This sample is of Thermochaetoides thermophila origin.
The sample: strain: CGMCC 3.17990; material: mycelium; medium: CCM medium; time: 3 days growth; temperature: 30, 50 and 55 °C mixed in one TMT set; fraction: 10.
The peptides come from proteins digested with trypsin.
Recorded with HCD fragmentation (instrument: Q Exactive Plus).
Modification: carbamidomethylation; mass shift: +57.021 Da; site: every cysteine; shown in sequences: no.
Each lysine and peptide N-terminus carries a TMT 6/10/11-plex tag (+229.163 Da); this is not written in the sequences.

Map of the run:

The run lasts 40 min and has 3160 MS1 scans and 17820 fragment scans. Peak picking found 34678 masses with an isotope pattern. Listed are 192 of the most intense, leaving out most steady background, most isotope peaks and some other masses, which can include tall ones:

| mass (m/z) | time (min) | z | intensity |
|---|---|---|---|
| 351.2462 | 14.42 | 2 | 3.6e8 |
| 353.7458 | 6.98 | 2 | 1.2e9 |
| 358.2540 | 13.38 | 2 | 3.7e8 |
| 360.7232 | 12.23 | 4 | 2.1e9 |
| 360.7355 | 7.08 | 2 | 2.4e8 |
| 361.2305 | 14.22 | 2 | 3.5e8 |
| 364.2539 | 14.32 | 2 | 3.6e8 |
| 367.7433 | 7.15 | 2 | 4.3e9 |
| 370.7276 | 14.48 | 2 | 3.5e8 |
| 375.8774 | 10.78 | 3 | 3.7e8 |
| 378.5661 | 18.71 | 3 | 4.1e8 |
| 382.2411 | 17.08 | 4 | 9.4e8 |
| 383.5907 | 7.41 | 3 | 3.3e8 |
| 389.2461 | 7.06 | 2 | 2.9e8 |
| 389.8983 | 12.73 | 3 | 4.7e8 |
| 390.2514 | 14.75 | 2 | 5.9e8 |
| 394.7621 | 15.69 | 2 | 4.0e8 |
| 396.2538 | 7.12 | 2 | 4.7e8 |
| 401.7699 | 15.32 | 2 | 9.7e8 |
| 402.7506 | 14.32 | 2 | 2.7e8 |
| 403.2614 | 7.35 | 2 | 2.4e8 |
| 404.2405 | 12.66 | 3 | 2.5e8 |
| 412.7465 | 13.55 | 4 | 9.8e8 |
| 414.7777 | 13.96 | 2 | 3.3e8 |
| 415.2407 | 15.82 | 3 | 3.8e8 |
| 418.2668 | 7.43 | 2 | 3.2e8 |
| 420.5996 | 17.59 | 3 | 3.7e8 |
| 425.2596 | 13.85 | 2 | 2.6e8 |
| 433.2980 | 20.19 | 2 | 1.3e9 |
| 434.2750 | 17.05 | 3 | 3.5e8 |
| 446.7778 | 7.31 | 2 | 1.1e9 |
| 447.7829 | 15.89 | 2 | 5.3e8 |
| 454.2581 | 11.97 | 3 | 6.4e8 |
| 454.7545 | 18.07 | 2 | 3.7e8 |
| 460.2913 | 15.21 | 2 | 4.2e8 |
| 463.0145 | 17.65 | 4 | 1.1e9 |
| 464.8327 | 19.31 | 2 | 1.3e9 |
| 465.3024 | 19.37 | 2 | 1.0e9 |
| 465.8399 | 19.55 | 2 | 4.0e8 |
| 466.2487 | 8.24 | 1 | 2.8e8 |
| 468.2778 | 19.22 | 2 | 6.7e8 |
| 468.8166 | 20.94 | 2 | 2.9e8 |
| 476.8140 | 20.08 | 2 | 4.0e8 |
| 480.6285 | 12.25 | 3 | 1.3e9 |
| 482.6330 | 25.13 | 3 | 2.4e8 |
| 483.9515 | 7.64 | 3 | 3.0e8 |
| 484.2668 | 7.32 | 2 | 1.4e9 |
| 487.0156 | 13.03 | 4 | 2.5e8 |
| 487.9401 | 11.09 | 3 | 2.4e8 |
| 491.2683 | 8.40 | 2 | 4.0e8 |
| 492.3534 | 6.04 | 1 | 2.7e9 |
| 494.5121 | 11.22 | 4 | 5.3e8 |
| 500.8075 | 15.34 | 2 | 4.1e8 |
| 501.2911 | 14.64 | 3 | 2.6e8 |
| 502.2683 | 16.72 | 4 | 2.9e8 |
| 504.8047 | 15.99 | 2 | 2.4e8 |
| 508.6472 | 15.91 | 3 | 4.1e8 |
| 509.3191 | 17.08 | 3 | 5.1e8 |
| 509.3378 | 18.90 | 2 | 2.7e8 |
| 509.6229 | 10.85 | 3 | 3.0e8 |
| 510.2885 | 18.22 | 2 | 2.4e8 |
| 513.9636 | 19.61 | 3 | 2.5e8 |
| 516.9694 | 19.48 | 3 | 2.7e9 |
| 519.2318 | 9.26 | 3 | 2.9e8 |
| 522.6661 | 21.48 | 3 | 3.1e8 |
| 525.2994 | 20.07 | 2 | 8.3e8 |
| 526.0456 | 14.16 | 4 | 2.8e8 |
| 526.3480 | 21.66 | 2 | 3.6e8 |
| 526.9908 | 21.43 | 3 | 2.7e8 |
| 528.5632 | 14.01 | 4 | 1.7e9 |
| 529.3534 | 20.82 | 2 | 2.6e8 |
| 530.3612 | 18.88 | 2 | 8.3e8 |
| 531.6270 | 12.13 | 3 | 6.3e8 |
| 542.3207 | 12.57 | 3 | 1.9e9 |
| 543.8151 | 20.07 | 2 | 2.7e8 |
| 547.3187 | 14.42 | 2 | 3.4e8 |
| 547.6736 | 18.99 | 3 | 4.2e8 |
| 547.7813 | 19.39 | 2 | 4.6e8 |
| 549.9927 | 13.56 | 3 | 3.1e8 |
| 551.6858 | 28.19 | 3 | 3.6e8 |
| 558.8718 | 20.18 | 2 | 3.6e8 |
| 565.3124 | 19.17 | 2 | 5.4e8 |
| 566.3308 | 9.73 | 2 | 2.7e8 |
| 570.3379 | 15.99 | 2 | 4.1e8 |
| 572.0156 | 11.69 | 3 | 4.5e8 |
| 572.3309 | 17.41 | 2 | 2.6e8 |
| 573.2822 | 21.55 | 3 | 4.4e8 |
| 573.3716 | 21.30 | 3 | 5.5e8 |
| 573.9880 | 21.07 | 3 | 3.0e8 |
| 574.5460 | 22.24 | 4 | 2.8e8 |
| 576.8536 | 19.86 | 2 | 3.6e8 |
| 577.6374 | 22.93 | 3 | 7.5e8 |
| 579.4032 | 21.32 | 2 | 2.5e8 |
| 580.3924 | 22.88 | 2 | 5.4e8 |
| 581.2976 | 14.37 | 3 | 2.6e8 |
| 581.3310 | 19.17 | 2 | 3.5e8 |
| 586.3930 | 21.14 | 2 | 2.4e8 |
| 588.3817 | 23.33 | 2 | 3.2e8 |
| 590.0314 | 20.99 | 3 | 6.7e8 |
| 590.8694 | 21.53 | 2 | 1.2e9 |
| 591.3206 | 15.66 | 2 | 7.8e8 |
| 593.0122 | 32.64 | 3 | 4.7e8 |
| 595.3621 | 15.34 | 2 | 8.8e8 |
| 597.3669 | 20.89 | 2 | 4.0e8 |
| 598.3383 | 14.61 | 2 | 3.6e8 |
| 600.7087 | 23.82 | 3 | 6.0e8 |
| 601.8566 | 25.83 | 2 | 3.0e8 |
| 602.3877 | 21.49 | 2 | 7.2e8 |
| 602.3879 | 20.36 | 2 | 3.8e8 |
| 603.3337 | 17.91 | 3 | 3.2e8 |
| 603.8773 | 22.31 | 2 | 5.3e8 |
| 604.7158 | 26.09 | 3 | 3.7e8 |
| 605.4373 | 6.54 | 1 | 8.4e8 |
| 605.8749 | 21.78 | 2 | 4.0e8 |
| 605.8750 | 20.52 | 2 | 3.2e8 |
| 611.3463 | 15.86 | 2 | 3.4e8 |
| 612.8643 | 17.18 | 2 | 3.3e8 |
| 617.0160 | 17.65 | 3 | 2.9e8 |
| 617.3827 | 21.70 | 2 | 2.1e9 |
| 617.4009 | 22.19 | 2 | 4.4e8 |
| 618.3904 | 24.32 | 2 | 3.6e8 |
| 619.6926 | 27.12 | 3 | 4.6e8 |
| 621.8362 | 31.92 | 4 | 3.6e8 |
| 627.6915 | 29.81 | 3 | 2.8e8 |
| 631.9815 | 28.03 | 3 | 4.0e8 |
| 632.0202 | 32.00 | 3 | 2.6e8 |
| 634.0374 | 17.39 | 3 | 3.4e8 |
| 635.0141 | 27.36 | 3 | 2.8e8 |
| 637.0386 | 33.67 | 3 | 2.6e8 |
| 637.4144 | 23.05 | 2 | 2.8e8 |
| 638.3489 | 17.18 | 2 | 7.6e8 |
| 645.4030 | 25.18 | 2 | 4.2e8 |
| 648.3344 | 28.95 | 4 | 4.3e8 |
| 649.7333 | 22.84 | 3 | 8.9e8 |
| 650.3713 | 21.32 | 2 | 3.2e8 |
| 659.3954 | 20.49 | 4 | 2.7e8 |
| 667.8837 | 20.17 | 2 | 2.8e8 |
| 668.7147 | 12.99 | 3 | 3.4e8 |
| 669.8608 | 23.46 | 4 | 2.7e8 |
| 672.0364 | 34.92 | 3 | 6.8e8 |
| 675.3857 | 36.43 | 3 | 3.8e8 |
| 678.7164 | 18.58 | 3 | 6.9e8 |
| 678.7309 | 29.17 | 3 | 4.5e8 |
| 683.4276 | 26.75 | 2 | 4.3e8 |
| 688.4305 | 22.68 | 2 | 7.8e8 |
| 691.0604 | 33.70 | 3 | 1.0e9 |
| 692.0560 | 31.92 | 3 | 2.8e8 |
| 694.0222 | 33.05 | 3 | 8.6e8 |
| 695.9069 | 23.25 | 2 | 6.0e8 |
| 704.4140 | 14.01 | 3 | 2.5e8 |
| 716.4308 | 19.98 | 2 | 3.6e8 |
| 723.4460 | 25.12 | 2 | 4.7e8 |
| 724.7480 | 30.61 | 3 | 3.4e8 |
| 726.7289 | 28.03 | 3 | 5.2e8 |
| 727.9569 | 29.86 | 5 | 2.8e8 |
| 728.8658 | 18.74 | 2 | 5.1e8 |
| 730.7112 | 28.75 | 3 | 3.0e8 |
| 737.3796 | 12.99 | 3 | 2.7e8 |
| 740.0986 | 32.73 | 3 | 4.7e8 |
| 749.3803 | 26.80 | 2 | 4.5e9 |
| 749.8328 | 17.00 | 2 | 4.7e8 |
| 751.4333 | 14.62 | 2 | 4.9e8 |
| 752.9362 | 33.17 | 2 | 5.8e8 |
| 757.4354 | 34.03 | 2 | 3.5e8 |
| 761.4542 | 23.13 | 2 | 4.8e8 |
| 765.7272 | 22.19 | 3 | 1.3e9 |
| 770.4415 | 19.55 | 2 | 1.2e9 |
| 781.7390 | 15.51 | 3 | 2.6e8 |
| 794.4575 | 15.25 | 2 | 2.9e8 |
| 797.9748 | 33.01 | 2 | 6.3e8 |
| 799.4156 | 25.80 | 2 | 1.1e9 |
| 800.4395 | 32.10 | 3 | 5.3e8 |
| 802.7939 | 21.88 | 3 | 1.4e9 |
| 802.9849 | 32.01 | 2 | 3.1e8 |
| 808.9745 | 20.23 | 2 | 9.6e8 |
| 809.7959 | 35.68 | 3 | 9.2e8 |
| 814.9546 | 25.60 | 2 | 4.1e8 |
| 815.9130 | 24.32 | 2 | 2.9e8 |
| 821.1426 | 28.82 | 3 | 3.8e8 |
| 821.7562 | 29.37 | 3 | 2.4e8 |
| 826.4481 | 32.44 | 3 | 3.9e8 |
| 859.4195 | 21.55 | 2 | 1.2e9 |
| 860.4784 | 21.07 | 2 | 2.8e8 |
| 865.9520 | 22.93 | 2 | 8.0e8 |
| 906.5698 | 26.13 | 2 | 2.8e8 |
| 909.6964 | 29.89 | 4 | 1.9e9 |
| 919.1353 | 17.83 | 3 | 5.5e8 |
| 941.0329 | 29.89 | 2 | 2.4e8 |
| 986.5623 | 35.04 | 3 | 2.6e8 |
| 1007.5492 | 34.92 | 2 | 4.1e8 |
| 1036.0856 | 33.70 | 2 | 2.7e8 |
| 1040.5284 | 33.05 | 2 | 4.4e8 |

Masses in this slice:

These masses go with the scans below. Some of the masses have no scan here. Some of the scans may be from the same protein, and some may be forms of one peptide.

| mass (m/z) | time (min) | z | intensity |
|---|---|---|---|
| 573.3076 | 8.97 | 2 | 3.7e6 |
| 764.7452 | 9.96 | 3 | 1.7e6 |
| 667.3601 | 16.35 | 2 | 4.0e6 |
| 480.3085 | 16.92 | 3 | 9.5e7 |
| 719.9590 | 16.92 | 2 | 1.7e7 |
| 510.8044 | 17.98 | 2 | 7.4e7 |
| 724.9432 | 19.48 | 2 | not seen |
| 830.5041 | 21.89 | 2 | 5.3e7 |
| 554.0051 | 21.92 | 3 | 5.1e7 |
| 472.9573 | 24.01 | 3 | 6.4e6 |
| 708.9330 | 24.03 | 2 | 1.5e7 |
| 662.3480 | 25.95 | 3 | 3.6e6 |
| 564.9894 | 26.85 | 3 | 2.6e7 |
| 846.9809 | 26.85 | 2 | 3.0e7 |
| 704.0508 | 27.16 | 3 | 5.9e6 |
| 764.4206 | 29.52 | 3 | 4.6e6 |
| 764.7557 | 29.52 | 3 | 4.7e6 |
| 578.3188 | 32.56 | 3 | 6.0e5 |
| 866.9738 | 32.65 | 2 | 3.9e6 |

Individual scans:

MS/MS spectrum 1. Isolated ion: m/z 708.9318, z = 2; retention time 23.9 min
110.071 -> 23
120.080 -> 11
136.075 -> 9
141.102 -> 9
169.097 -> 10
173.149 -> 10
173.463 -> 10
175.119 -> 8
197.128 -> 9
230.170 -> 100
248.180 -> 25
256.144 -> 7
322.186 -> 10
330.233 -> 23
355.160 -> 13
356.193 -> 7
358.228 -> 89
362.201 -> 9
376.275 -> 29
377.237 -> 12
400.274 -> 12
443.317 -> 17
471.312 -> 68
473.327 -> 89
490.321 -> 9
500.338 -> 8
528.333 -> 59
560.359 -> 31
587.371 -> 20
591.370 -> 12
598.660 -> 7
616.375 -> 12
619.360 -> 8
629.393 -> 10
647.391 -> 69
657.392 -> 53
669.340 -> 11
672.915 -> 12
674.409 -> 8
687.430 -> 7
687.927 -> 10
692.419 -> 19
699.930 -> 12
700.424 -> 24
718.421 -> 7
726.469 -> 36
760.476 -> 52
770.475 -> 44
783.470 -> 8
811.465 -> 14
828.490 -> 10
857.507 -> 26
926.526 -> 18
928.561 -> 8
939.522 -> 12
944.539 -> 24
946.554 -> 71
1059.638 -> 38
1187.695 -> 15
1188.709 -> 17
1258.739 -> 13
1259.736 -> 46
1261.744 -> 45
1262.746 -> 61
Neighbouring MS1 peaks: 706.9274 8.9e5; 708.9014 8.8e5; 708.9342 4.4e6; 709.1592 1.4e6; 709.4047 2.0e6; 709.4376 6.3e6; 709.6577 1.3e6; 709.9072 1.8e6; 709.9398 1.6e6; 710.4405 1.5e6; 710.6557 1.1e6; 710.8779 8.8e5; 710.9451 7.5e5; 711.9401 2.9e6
Peptide: QIWLSSPK - 99%
Protein: ferroxidase (CTHT_0015430, G0S1Z8, Chaetomium thermophilum)
Identified fragments:
376.275  y1
473.327  y2
560.359  y3
647.391  y4
760.476  y5
946.554  y6
1059.638  y7
358.228  b1
471.312  b2
657.392  b3
770.475  b4
857.507  b5
944.539  b6
926.526  b6-H2O
330.233  a1
443.317  a2
629.393  a3
699.930  p-H2O²⁺
700.424  p-NH3²⁺
230.170  cleaved tag

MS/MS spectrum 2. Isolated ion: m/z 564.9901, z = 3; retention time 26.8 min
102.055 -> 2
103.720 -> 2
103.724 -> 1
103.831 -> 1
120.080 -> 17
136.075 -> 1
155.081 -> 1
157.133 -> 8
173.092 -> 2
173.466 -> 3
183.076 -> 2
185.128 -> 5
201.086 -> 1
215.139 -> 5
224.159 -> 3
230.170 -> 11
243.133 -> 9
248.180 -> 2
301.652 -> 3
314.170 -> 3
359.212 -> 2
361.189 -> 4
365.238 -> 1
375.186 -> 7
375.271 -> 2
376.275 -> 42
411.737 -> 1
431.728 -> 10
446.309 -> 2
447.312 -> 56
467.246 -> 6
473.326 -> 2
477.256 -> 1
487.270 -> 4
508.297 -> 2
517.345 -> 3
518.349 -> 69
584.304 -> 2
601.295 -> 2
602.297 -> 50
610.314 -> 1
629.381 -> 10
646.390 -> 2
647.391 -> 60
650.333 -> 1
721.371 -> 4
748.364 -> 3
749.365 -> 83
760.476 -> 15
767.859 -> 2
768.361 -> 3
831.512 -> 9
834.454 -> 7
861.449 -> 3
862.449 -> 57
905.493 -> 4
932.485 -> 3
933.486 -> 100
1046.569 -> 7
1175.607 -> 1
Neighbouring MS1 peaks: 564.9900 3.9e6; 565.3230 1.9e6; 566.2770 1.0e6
Peptide: EQDFLAIEAAK - 99%
Protein: Peptidase M20 dimerisation domain-containing protein (CTHT_0031810, G0S4V5, Chaetomium thermophilum)
Identified fragments:
376.275  y1
447.312  y2
224.159  y2²⁺
518.349  y3
647.391  y4
760.476  y5
831.512  y6
359.212  b1
487.270  b2
602.297  b3
749.365  b4
862.449  b5
933.486  b6
1046.569  b7
1175.607  b8
629.381  y4-H2O
721.371  a4
834.454  a5
905.493  a6
157.133  internal-LA-CO
173.092  internal-EA-CO
183.076  internal-EA-H2O
185.128  internal-LA
201.086  internal-EA
215.139  internal-IE-CO
243.133  internal-IE
314.170  internal-AIE
102.055  imm(E)
120.080  imm(F)
230.170  cleaved tag

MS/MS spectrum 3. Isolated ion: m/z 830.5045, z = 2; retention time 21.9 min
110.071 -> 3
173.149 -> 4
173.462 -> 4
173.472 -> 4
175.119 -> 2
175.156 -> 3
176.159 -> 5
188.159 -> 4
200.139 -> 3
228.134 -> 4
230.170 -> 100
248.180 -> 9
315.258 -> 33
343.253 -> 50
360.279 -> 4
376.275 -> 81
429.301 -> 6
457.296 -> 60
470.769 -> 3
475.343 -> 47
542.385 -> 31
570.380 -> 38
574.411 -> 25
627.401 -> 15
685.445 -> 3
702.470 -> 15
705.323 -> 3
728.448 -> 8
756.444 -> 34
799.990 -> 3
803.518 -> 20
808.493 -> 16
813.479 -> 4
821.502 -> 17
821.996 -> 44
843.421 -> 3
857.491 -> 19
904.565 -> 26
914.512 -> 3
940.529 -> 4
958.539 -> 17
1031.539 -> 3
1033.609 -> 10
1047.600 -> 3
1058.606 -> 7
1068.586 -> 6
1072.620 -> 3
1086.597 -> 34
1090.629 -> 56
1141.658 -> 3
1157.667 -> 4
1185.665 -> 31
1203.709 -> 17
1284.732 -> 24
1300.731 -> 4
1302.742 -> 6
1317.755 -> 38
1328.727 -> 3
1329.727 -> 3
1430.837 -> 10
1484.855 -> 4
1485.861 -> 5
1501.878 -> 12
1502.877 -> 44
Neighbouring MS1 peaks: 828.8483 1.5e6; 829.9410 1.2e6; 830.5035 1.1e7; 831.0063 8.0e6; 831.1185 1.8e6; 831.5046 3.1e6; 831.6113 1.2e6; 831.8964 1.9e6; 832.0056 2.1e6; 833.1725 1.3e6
Peptide: INIGETTQVVK - 99%
Protein: Peptidase M20 dimerisation domain-containing protein (CTHT_0031810, G0S4V5, Chaetomium thermophilum)
Identified fragments:
376.275  y1
475.343  y2
574.411  y3
702.470  y4
803.518  y5
904.565  y6
1033.609  y7
1090.629  y8
1203.709  y9
1317.755  y10
343.253  b1
457.296  b2
570.380  b3
627.401  b4
756.444  b5
857.491  b6
958.539  b7
1086.597  b8
1185.665  b9
1284.732  b10
685.445  y4-NH3
1072.620  y8-H2O
1300.731  y10-NH3
940.529  b7-H2O
1068.586  b8-H2O
315.258  a1
429.301  a2
542.385  a3
728.448  a5
1058.606  a8
1157.667  a9
821.502  p-H2O²⁺
821.996  p-NH3²⁺
200.139  internal-NI-CO
228.134  internal-NI
230.170  cleaved tag

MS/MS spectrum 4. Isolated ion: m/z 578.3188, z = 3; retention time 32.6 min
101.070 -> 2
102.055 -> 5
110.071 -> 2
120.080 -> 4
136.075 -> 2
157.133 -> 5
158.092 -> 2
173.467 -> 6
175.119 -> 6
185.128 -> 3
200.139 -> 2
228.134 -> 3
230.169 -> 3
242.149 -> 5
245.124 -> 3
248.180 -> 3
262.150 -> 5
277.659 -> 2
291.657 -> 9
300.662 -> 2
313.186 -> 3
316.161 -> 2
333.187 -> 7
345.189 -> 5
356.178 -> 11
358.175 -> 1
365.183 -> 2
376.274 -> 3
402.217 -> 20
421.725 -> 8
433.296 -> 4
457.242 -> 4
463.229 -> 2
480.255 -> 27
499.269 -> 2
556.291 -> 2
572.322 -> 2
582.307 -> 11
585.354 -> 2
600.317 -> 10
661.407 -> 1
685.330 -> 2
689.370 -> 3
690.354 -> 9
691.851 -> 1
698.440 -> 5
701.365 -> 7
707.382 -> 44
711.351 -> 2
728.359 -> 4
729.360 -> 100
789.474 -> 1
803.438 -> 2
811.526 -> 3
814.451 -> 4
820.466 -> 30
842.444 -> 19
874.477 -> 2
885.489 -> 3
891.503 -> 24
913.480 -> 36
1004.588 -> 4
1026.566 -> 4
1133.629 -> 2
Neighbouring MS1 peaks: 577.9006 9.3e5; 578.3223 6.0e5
Peptide: GDPTEIAIQVFASR - 99%
Protein: P-type Na(+) transporter (CTHT_0049790, G0SBC9, Chaetomium thermophilum)
Identified fragments:
175.119  y1
262.150  y2
333.187  y3
480.255  y4
707.382  y6
820.466  y7
891.503  y8
1004.588  y9
1133.629  y10
402.217  b2
499.269  b3
600.317  b4
729.360  b5
842.444  b6
913.480  b7
1026.566  b8
158.092  y1-NH3
245.124  y2-NH3
316.161  y3-NH3
463.229  y4-NH3
689.370  y6-H2O
690.354  y6-NH3
345.189  y6-H2O²⁺
803.438  y7-NH3
874.477  y8-NH3
582.307  b4-H2O
711.351  b5-H2O
572.322  a4
701.365  a5
814.451  a6
885.489  a7
157.133  internal-IA-CO
185.128  internal-IA
200.139  internal-QV-CO
228.134  internal-QV
242.149  internal-IQ
313.186  internal-AIQ
101.070  imm(Q)
102.055  imm(E)
120.080  imm(F)
230.169  cleaved tag

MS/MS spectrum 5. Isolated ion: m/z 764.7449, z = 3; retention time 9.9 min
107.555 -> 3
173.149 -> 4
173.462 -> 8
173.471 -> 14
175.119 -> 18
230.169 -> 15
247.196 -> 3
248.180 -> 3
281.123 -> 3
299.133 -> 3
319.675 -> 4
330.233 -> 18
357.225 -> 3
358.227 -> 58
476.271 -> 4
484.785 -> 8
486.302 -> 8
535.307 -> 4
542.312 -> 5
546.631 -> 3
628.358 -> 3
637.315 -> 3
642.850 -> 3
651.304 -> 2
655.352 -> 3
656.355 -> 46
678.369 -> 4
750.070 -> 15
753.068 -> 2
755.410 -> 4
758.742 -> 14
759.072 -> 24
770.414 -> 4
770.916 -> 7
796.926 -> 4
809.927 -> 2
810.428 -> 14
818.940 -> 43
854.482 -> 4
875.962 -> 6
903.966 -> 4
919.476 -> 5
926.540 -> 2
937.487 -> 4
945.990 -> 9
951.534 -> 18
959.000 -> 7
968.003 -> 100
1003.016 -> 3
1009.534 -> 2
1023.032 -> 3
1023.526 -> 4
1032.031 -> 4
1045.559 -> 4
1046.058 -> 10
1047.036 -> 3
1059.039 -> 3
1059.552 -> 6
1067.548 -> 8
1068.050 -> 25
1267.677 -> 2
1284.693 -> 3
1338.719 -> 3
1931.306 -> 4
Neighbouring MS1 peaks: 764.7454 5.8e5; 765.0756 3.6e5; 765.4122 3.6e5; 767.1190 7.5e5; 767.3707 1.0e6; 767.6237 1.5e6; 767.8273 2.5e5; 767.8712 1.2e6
Peptide: QPSNPPSAGGTTPGATRPTIR - 99%
Protein: Spt20-like SEP domain-containing protein (CTHT_0007190, G0RYM2, Chaetomium thermophilum)
Identified fragments:
175.119  y1
486.302  y4
484.785  y9²⁺
535.307  y10²⁺
1284.693  y13
642.850  y13²⁺
678.369  y14²⁺
770.414  y16²⁺
818.940  y17²⁺
875.962  y18²⁺
919.476  y19²⁺
968.003  y20²⁺
358.227  b1
542.312  b3
656.355  b4
937.487  b7
903.966  b17²⁺
1003.016  b19²⁺
1059.552  b20²⁺
854.482  y8-NH3
951.534  y9-NH3
476.271  y9-NH3²⁺
1267.677  y13-NH3
1338.719  y14-NH3
809.927  y17-H2O²⁺
810.428  y17-NH3²⁺
959.000  y20-H2O²⁺
330.233  a1
628.358  a4
758.742  p-H2O³⁺
759.072  p-NH3³⁺
281.123  internal-PSN-H2O
299.133  internal-PSN
230.169  cleaved tag

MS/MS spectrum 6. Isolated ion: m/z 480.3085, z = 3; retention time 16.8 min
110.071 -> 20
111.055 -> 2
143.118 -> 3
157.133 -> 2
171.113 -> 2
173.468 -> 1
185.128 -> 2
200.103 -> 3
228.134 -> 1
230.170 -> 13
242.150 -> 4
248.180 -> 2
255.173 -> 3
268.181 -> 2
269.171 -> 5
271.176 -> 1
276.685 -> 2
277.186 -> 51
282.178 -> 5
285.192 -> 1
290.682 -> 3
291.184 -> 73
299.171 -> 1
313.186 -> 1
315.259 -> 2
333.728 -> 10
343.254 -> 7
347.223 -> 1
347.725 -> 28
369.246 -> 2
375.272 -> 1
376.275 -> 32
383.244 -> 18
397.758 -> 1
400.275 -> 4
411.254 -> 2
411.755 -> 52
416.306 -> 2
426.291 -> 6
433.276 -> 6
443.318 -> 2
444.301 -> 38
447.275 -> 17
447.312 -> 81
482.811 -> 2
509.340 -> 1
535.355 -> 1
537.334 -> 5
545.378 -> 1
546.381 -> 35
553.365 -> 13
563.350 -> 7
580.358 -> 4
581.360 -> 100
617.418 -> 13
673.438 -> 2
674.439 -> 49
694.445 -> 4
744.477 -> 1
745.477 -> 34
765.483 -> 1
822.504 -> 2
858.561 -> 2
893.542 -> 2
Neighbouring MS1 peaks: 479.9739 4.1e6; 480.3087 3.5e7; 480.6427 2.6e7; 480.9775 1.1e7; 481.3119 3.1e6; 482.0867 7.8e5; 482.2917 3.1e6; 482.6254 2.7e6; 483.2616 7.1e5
Peptide: LTHLAGAVAK - 99%
Protein: Peptidase M20 dimerisation domain-containing protein (CTHT_0031810, G0S4V5, Chaetomium thermophilum)
Identified fragments:
376.275  y1
447.312  y2
546.381  y3
617.418  y4
674.439  y5
745.477  y6
858.561  y7
343.254  b1
444.301  b2
581.360  b3
291.184  b3²⁺
694.445  b4
347.725  b4²⁺
765.483  b5
383.244  b5²⁺
822.504  b6
411.755  b6²⁺
893.542  b7
447.275  b7²⁺
426.291  b2-H2O
563.350  b3-H2O
282.178  b3-H2O²⁺
315.259  a1
416.306  a2
553.365  a3
143.118  internal-AV-CO
157.133  internal-LA-CO
171.113  internal-AV
185.128  internal-LA
200.103  internal-AGA
228.134  internal-GAV
242.150  internal-LAG
299.171  internal-AGAV
313.186  internal-LAGA
110.071  imm(H)
230.170  cleaved tag

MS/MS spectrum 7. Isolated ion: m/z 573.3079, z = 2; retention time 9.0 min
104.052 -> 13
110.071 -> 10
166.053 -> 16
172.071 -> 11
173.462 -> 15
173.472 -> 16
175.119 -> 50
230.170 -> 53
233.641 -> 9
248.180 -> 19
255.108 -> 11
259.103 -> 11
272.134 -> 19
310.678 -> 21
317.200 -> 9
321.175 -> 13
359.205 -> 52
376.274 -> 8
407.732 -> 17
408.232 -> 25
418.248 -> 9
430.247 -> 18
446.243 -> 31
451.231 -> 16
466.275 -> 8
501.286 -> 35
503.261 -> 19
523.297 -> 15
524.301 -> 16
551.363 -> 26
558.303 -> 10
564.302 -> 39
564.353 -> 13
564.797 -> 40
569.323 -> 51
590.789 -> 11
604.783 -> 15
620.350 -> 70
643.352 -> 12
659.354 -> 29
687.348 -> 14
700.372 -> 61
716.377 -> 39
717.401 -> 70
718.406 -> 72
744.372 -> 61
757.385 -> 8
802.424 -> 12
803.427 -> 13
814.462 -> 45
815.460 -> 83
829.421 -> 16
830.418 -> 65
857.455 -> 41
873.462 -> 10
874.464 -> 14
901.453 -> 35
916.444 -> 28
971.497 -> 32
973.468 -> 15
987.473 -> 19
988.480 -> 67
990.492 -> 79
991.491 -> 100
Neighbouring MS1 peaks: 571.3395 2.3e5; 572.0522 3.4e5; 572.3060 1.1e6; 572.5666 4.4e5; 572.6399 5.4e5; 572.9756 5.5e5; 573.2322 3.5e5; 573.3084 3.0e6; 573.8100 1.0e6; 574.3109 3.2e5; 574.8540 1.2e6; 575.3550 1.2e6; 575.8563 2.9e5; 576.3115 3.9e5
Peptide: SEGPSGLNR - 99%
Protein: glutathione-specific gamma-glutamylcyclotransferase (CTHT_0009810, G0S0F2, Chaetomium thermophilum)
Identified fragments:
175.119  y1
643.352  y6
700.372  y7
829.421  y8
317.200  b1
446.243  b2
503.261  b3
687.348  b5
744.372  b6
857.455  b7
971.497  b8
272.134  y2-NH3
418.248  a2
564.302  p-H2O²⁺
564.797  p-NH3²⁺
230.170  cleaved tag
Probably mixed in: EAAASGNAPPPGPPPR [z=3] - b2 430.247, y4 466.275, b3 501.286, y5 523.297, y6 620.350, b5 659.354, b6 716.377, y7 717.401, b7 830.418, b8 901.453

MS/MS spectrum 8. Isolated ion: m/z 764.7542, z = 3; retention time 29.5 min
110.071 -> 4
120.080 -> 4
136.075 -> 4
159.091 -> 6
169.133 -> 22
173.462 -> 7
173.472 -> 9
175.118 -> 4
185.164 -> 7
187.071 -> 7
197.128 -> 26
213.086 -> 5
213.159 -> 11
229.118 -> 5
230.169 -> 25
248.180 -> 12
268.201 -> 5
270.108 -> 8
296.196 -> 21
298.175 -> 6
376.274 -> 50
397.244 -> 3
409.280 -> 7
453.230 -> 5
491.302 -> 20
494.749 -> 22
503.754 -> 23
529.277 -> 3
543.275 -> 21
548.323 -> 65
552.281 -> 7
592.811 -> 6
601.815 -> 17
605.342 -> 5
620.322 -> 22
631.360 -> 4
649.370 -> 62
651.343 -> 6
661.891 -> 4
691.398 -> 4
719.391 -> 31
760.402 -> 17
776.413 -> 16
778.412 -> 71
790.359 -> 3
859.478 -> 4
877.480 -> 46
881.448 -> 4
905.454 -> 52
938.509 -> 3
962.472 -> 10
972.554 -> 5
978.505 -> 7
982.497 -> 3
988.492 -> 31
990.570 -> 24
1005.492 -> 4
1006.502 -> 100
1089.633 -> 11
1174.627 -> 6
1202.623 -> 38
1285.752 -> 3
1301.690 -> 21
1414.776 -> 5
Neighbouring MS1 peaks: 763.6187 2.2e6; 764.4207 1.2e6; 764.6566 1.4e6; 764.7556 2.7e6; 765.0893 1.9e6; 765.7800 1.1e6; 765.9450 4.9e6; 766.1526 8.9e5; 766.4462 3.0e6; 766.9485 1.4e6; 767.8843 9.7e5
Peptide: GFGEVGETPVVLVETGDK picked at isotope +1 - 99%
Protein: Mediator of RNA polymerase II transcription subunit 9 (MED9, G0S292, Chaetomium thermophilum)
Identified fragments:
376.274  y1
491.302  y2
548.323  y3
649.370  y4
778.412  y5
877.480  y6
990.570  y7
1089.633  y8
1285.752  y10
620.322  b4
719.391  b5
776.413  b6
905.454  b7
1006.502  b8
1202.623  b10
1301.690  b11
1414.776  b12
631.360  y4-H2O
760.402  y5-H2O
859.478  y6-H2O
972.554  y7-H2O
988.492  b8-H2O
691.398  a5
978.505  a8
1174.627  a10
169.133  internal-PV-CO
185.164  internal-VL-CO
187.071  internal-GE
197.128  internal-PV
213.159  internal-VL
229.118  internal-EV
296.196  internal-PVV
298.175  internal-TPV
397.244  internal-TPVV
409.280  internal-PVVL
120.080  imm(F)
230.169  cleaved tag

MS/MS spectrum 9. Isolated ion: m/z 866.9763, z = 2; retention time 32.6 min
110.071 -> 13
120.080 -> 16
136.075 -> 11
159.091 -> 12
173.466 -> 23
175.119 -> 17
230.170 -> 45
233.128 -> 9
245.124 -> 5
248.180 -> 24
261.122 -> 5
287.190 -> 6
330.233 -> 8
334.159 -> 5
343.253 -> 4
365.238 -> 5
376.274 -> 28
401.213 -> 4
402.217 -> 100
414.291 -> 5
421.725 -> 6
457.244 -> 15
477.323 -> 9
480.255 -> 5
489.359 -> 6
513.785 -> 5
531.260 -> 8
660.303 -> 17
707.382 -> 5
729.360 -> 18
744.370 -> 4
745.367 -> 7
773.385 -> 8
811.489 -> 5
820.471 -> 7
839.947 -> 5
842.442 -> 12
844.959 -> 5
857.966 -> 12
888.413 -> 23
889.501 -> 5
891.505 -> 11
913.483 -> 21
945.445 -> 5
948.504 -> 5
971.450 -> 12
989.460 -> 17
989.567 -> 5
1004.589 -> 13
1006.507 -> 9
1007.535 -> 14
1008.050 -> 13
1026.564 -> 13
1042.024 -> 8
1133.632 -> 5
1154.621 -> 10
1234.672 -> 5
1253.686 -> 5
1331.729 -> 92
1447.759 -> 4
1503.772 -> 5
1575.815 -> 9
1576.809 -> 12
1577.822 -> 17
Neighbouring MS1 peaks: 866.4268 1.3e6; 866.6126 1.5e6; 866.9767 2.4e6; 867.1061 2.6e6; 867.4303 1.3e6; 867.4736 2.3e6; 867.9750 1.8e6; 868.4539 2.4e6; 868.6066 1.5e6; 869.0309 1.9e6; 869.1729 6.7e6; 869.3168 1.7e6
The same neutral mass as scan 4, at another charge and at about the same time. Shared peaks include that scan's b8, y1, y4, y6, y7, y8, y9 and y10.
Peptide: GDPTEIAIQVFASR - 99%
Protein: P-type Na(+) transporter (CTHT_0049790, G0SBC9, Chaetomium thermophilum)
Identified fragments:
175.119  y1
480.255  y4
707.382  y6
820.471  y7
891.505  y8
1004.589  y9
1133.632  y10
1234.672  y11
1331.729  y12
287.190  b1
402.217  b2
729.360  b5
842.442  b6
913.483  b7
1026.564  b8
1154.621  b9
1253.686  b10
245.124  y2-NH3
857.966  p-H2O²⁺
120.080  imm(F)
230.170  cleaved tag

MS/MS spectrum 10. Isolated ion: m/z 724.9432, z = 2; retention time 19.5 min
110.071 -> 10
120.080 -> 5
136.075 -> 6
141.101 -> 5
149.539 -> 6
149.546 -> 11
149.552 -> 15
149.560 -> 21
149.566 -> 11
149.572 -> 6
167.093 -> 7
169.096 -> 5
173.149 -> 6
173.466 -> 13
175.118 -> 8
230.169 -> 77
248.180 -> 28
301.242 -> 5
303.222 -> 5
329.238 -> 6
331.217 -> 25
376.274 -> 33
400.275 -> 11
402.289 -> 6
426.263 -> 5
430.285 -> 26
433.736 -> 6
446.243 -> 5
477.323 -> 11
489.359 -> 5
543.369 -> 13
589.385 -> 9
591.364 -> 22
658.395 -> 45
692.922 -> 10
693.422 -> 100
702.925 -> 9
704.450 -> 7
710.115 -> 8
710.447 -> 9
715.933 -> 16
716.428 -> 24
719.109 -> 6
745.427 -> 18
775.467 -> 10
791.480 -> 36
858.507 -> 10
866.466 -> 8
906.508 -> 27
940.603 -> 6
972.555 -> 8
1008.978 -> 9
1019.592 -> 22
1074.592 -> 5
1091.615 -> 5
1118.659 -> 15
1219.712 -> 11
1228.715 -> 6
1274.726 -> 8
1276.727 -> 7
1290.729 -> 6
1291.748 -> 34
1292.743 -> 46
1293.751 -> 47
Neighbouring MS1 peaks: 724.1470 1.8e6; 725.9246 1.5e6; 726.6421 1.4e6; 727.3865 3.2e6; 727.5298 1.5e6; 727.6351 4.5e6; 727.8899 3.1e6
Peptide: TVIDSINTK - 90%
Protein: Non-specific serine/threonine protein kinase (CTHT_0029300, G0S842, Chaetomium thermophilum)
Identified fragments:
376.274  y1
477.323  y2
591.364  y3
704.450  y4
791.480  y5
906.508  y6
1019.592  y7
1118.659  y8
331.217  b1
430.285  b2
543.369  b3
658.395  b4
745.427  b5
858.507  b6
972.555  b7
303.222  a1
402.289  a2
715.933  p-H2O²⁺
716.428  p-NH3²⁺
230.169  cleaved tag

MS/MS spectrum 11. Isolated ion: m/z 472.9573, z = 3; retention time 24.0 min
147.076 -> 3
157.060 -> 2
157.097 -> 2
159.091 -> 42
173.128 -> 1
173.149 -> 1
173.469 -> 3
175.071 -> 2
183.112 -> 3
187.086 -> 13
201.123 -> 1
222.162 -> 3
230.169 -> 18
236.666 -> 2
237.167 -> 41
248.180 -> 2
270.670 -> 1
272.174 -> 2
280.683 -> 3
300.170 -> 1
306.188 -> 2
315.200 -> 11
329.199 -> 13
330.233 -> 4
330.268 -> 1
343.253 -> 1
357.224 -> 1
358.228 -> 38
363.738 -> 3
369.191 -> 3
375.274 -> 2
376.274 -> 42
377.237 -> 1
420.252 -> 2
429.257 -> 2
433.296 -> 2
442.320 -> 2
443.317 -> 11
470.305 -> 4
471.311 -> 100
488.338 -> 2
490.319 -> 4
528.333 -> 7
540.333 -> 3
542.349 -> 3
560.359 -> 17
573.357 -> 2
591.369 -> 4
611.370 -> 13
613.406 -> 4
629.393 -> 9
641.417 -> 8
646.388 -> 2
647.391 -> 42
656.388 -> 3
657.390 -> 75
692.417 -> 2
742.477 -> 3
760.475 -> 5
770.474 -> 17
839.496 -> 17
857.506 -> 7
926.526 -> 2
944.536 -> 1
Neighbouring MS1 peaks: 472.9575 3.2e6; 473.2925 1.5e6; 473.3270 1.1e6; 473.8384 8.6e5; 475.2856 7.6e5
Same neutral mass as scan 1, in a different charge state and at about the same time. Shared peaks include scan 1's b3, b4, b5, b6, y1, y3, y4 and y5.
Peptide: QIWLSSPK - 99%
Protein: ferroxidase (CTHT_0015430, G0S1Z8, Chaetomium thermophilum)
Identified fragments:
376.274  y1
237.167  y2²⁺
560.359  y3
280.683  y3²⁺
647.391  y4
760.475  y5
358.228  b1
471.311  b2
657.390  b3
770.474  b4
857.506  b5
944.536  b6
542.349  y3-H2O
839.496  b5-H2O
926.526  b6-H2O
330.233  a1
443.317  a2
629.393  a3
742.477  a4
147.076  internal-SS-CO
157.060  internal-SS-H2O
173.128  internal-LS-CO
175.071  internal-SS
183.112  internal-LS-H2O
201.123  internal-LS
272.174  internal-IW-CO
300.170  internal-IW
159.091  imm(W)
230.169  cleaved tag

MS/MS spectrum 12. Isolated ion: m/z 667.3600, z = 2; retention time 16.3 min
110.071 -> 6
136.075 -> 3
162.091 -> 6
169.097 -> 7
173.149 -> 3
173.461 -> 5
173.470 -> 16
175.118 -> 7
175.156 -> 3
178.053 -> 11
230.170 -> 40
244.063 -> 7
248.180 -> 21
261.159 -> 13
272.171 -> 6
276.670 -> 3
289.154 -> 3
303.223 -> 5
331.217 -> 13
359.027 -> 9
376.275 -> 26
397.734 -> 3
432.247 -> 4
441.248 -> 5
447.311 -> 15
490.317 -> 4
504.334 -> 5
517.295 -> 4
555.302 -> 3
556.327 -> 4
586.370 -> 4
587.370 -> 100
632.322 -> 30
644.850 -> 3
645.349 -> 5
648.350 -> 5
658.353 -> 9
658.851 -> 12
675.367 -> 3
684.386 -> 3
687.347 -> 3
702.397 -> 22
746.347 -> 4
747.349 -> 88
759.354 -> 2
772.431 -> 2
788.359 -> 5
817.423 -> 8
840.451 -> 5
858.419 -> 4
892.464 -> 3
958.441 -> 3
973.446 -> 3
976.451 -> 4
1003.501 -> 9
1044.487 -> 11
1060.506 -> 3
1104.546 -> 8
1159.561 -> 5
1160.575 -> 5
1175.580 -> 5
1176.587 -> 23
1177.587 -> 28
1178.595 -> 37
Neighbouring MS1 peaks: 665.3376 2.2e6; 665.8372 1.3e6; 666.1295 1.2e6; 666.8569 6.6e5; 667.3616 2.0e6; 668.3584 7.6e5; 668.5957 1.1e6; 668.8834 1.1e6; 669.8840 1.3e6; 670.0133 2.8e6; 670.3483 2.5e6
Peptide: TWDDPNK - 99%
Protein: Non-specific serine/threonine protein kinase (CTHT_0029300, G0S842, Chaetomium thermophilum)
Identified fragments:
376.275  y1
490.317  y2
587.370  y3
702.397  y4
817.423  y5
1003.501  y6
331.217  b1
517.295  b2
632.322  b3
747.349  b4
958.441  b6
684.386  y4-H2O
303.223  a1
658.353  p-H2O²⁺
658.851  p-NH3²⁺
230.170  cleaved tag

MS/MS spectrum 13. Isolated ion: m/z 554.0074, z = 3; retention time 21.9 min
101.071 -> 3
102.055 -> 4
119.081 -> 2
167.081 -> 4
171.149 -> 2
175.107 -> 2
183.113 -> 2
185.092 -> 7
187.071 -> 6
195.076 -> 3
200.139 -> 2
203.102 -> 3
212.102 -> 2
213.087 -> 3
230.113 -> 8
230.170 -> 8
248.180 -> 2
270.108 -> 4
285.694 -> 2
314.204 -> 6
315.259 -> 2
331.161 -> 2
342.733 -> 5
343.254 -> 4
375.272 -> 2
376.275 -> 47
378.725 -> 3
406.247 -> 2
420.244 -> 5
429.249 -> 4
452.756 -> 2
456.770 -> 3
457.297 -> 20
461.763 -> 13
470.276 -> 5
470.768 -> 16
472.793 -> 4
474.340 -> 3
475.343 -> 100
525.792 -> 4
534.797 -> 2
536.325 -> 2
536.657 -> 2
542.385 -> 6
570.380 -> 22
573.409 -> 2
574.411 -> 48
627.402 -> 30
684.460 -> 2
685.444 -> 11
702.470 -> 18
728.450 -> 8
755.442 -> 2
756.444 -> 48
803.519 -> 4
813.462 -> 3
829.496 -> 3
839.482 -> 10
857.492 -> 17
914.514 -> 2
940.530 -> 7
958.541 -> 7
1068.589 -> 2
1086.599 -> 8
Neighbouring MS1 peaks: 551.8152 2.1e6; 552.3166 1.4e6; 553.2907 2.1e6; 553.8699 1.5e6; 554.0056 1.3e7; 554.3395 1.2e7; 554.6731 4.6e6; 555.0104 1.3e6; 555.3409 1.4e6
The same neutral mass as scan 3, at another charge and at about the same time. Recurring here: scan 3's b6, b7, b8, y1, y2, y3, y4 and y5.
Peptide: INIGETTQVVK - 99%
Protein: Peptidase M20 dimerisation domain-containing protein (CTHT_0031810, G0S4V5, Chaetomium thermophilum)
Identified fragments:
376.275  y1
475.343  y2
574.411  y3
702.470  y4
803.519  y5
343.254  b1
457.297  b2
570.380  b3
627.402  b4
756.444  b5
857.492  b6
958.541  b7
1086.599  b8
684.460  y4-H2O
685.444  y4-NH3
839.482  b6-H2O
940.530  b7-H2O
1068.589  b8-H2O
315.259  a1
542.385  a3
728.450  a5
829.496  a6
175.107  internal-TT-CO
185.092  internal-TT-H2O
187.071  internal-GE
203.102  internal-TT
212.102  internal-TQ-H2O
230.113  internal-TQ
331.161  internal-TTQ
101.071  imm(Q)
102.055  imm(E)
230.170  cleaved tag

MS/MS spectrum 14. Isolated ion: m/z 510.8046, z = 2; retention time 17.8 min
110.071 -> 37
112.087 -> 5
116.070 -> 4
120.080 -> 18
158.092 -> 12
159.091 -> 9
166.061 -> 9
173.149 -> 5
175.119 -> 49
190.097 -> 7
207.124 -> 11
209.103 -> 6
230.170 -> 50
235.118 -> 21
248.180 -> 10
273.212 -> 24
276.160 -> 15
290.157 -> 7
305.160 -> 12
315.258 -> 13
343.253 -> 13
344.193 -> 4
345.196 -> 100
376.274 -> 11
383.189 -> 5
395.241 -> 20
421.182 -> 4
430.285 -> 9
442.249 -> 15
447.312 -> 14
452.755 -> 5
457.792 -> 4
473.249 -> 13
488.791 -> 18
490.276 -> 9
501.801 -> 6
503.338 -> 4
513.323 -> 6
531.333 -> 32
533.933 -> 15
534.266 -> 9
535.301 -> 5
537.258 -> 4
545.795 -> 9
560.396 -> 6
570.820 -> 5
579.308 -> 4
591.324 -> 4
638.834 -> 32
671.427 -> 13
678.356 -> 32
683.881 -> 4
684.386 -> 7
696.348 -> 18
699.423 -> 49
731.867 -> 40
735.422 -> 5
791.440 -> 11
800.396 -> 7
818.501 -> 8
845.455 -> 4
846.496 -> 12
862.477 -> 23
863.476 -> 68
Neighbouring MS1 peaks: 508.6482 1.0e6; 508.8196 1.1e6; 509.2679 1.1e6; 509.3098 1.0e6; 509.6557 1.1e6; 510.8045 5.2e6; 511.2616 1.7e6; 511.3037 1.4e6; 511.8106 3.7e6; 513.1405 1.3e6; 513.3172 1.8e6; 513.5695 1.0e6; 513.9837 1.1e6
Peptide: ISTPAFR - 98%
Protein: Peptidase M20 dimerisation domain-containing protein (CTHT_0031810, G0S4V5, Chaetomium thermophilum)
Identified fragments:
175.119  y1
490.276  y4
591.324  y5
678.356  y6
343.253  b1
430.285  b2
531.333  b3
699.423  b5
846.496  b6
158.092  y1-NH3
305.160  y2-NH3
473.249  y4-NH3
513.323  b3-H2O
315.258  a1
503.338  a3
671.427  a5
818.501  a6
501.801  p-H2O²⁺
112.087  imm(R-NH3)
120.080  imm(F)
230.170  cleaved tag

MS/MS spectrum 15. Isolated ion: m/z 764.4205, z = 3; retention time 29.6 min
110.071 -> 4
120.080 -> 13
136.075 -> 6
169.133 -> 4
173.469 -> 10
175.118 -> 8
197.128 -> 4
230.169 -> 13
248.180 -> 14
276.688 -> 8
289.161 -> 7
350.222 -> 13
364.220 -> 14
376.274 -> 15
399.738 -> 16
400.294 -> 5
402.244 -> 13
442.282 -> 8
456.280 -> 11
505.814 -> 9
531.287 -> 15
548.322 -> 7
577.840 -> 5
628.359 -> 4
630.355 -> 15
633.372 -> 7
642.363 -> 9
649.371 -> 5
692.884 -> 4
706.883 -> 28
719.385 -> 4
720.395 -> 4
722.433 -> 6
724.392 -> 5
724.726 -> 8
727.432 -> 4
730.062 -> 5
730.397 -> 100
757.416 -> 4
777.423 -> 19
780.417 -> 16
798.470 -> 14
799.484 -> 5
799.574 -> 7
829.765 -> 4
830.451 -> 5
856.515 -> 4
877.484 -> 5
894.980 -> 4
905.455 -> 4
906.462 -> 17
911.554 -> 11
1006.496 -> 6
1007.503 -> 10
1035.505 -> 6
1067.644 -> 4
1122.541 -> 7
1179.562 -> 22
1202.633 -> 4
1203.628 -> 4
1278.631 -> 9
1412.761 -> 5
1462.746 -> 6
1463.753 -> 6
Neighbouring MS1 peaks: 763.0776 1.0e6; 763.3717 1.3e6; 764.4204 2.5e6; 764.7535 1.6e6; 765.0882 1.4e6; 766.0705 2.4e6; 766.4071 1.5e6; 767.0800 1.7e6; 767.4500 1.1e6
Peptide: GFGEVGETPVVLVETGDK - 90%
Protein: Mediator of RNA polymerase II transcription subunit 9 (MED9, G0S292, Chaetomium thermophilum)
Identified fragments:
376.274  y1
548.322  y3
649.371  y4
877.484  y6
719.385  b5
905.455  b7
1006.496  b8
1202.633  b10
120.080  imm(F)
230.169  cleaved tag
1203.628  b10+i

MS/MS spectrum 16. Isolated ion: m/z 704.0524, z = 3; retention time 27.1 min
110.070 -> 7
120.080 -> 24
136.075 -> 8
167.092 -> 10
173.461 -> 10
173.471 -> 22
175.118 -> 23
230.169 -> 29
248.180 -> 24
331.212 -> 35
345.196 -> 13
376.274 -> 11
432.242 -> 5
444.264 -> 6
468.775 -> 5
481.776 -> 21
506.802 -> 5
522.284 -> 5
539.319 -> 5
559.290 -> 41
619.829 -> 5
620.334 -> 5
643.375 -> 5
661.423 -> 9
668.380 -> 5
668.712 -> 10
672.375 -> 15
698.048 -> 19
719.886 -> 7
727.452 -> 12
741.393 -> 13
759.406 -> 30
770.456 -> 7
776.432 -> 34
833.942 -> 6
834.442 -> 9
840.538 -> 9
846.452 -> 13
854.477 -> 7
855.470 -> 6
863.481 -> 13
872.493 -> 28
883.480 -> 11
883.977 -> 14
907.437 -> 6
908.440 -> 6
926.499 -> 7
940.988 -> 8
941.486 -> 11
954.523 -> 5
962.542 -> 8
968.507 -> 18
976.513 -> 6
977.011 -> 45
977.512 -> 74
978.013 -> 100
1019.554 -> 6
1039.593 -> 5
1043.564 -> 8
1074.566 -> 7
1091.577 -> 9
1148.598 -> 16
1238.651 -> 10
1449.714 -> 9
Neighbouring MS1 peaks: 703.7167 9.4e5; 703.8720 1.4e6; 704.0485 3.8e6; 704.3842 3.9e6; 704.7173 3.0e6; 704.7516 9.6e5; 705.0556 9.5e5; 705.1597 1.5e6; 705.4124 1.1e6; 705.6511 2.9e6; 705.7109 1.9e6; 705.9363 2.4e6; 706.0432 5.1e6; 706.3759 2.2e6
Peptide: DVDISLFEVSDKER - 99%
Protein: Non-specific serine/threonine protein kinase (CTHT_0029300, G0S842, Chaetomium thermophilum)
Identified fragments:
175.118  y1
661.423  y3
331.212  y3²⁺
863.481  y5
432.242  y5²⁺
962.542  y6
481.776  y6²⁺
1091.577  y7
1238.651  y8
619.829  y8²⁺
719.886  y10²⁺
833.942  y12²⁺
883.480  y13²⁺
345.196  b1
444.264  b2
559.290  b3
672.375  b4
759.406  b5
872.493  b6
1019.554  b7
1148.598  b8
1449.714  b11
968.507  b13²⁺
846.452  y5-NH3
1074.566  y7-NH3
741.393  b5-H2O
854.477  b6-H2O
698.048  p-H2O³⁺
120.080  imm(F)
230.169  cleaved tag
620.334  y8²⁺+i
834.442  y12²⁺+i
883.977  y13²⁺+i

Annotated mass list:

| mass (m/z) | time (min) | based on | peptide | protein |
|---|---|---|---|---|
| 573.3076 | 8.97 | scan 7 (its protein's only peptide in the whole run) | SEGPSGLNR | glutathione-specific gamma-glutamylcyclotransferase (G0S0F2) (rests on one peptide) |
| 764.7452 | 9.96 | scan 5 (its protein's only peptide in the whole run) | QPSNPPSAGGTTPGATRPTIR | Spt20-like SEP domain-containing protein (G0RYM2) (rests on one peptide) |
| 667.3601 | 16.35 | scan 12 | TWDDPNK | Non-specific serine/threonine protein kinase (G0S842) |
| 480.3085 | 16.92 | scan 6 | LTHLAGAVAK | Peptidase M20 dimerisation domain-containing protein (G0S4V5) |
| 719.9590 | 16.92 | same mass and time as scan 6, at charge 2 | LTHLAGAVAK | Peptidase M20 dimerisation domain-containing protein (G0S4V5) |
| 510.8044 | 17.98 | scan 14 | ISTPAFR | Peptidase M20 dimerisation domain-containing protein (G0S4V5) |
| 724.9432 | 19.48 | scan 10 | TVIDSINTK | Non-specific serine/threonine protein kinase (G0S842) |
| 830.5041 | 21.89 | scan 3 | INIGETTQVVK | Peptidase M20 dimerisation domain-containing protein (G0S4V5) |
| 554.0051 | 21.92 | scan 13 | INIGETTQVVK | Peptidase M20 dimerisation domain-containing protein (G0S4V5) |
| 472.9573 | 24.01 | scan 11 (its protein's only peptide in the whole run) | QIWLSSPK | ferroxidase (G0S1Z8) (rests on one peptide) |
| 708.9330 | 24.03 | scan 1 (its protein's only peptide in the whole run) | QIWLSSPK | ferroxidase (G0S1Z8) (rests on one peptide) |
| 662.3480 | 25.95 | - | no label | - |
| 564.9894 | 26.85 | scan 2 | EQDFLAIEAAK | Peptidase M20 dimerisation domain-containing protein (G0S4V5) |
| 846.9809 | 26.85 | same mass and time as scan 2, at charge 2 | EQDFLAIEAAK | Peptidase M20 dimerisation domain-containing protein (G0S4V5) |
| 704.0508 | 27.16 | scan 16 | DVDISLFEVSDKER | Non-specific serine/threonine protein kinase (G0S842) |
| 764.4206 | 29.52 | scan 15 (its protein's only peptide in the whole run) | GFGEVGETPVVLVETGDK | MED9 (rests on one peptide) |
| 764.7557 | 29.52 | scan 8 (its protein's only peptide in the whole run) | GFGEVGETPVVLVETGDK picked at isotope +1 | MED9 (rests on one peptide) |
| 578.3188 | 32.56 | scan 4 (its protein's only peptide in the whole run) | GDPTEIAIQVFASR | P-type Na(+) transporter (G0SBC9) (rests on one peptide) |
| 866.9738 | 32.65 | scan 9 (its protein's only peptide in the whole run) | GDPTEIAIQVFASR | P-type Na(+) transporter (G0SBC9) (rests on one peptide) |

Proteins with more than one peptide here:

- Scans 2, 3, 6, 13 and 14: 4 peptides of Peptidase M20 dimerisation domain-containing protein (CTHT_0031810, G0S4V5, Chaetomium thermophilum). These scans cover residues 94-100, 388-398, 437-447 and 450-459 of its 589 residues.
- Scans 10, 12 and 16: 3 peptides of Non-specific serine/threonine protein kinase (CTHT_0029300, G0S842, Chaetomium thermophilum). These scans cover residues 1045-1058, 1829-1835 and 1843-1851 of its 3893 residues.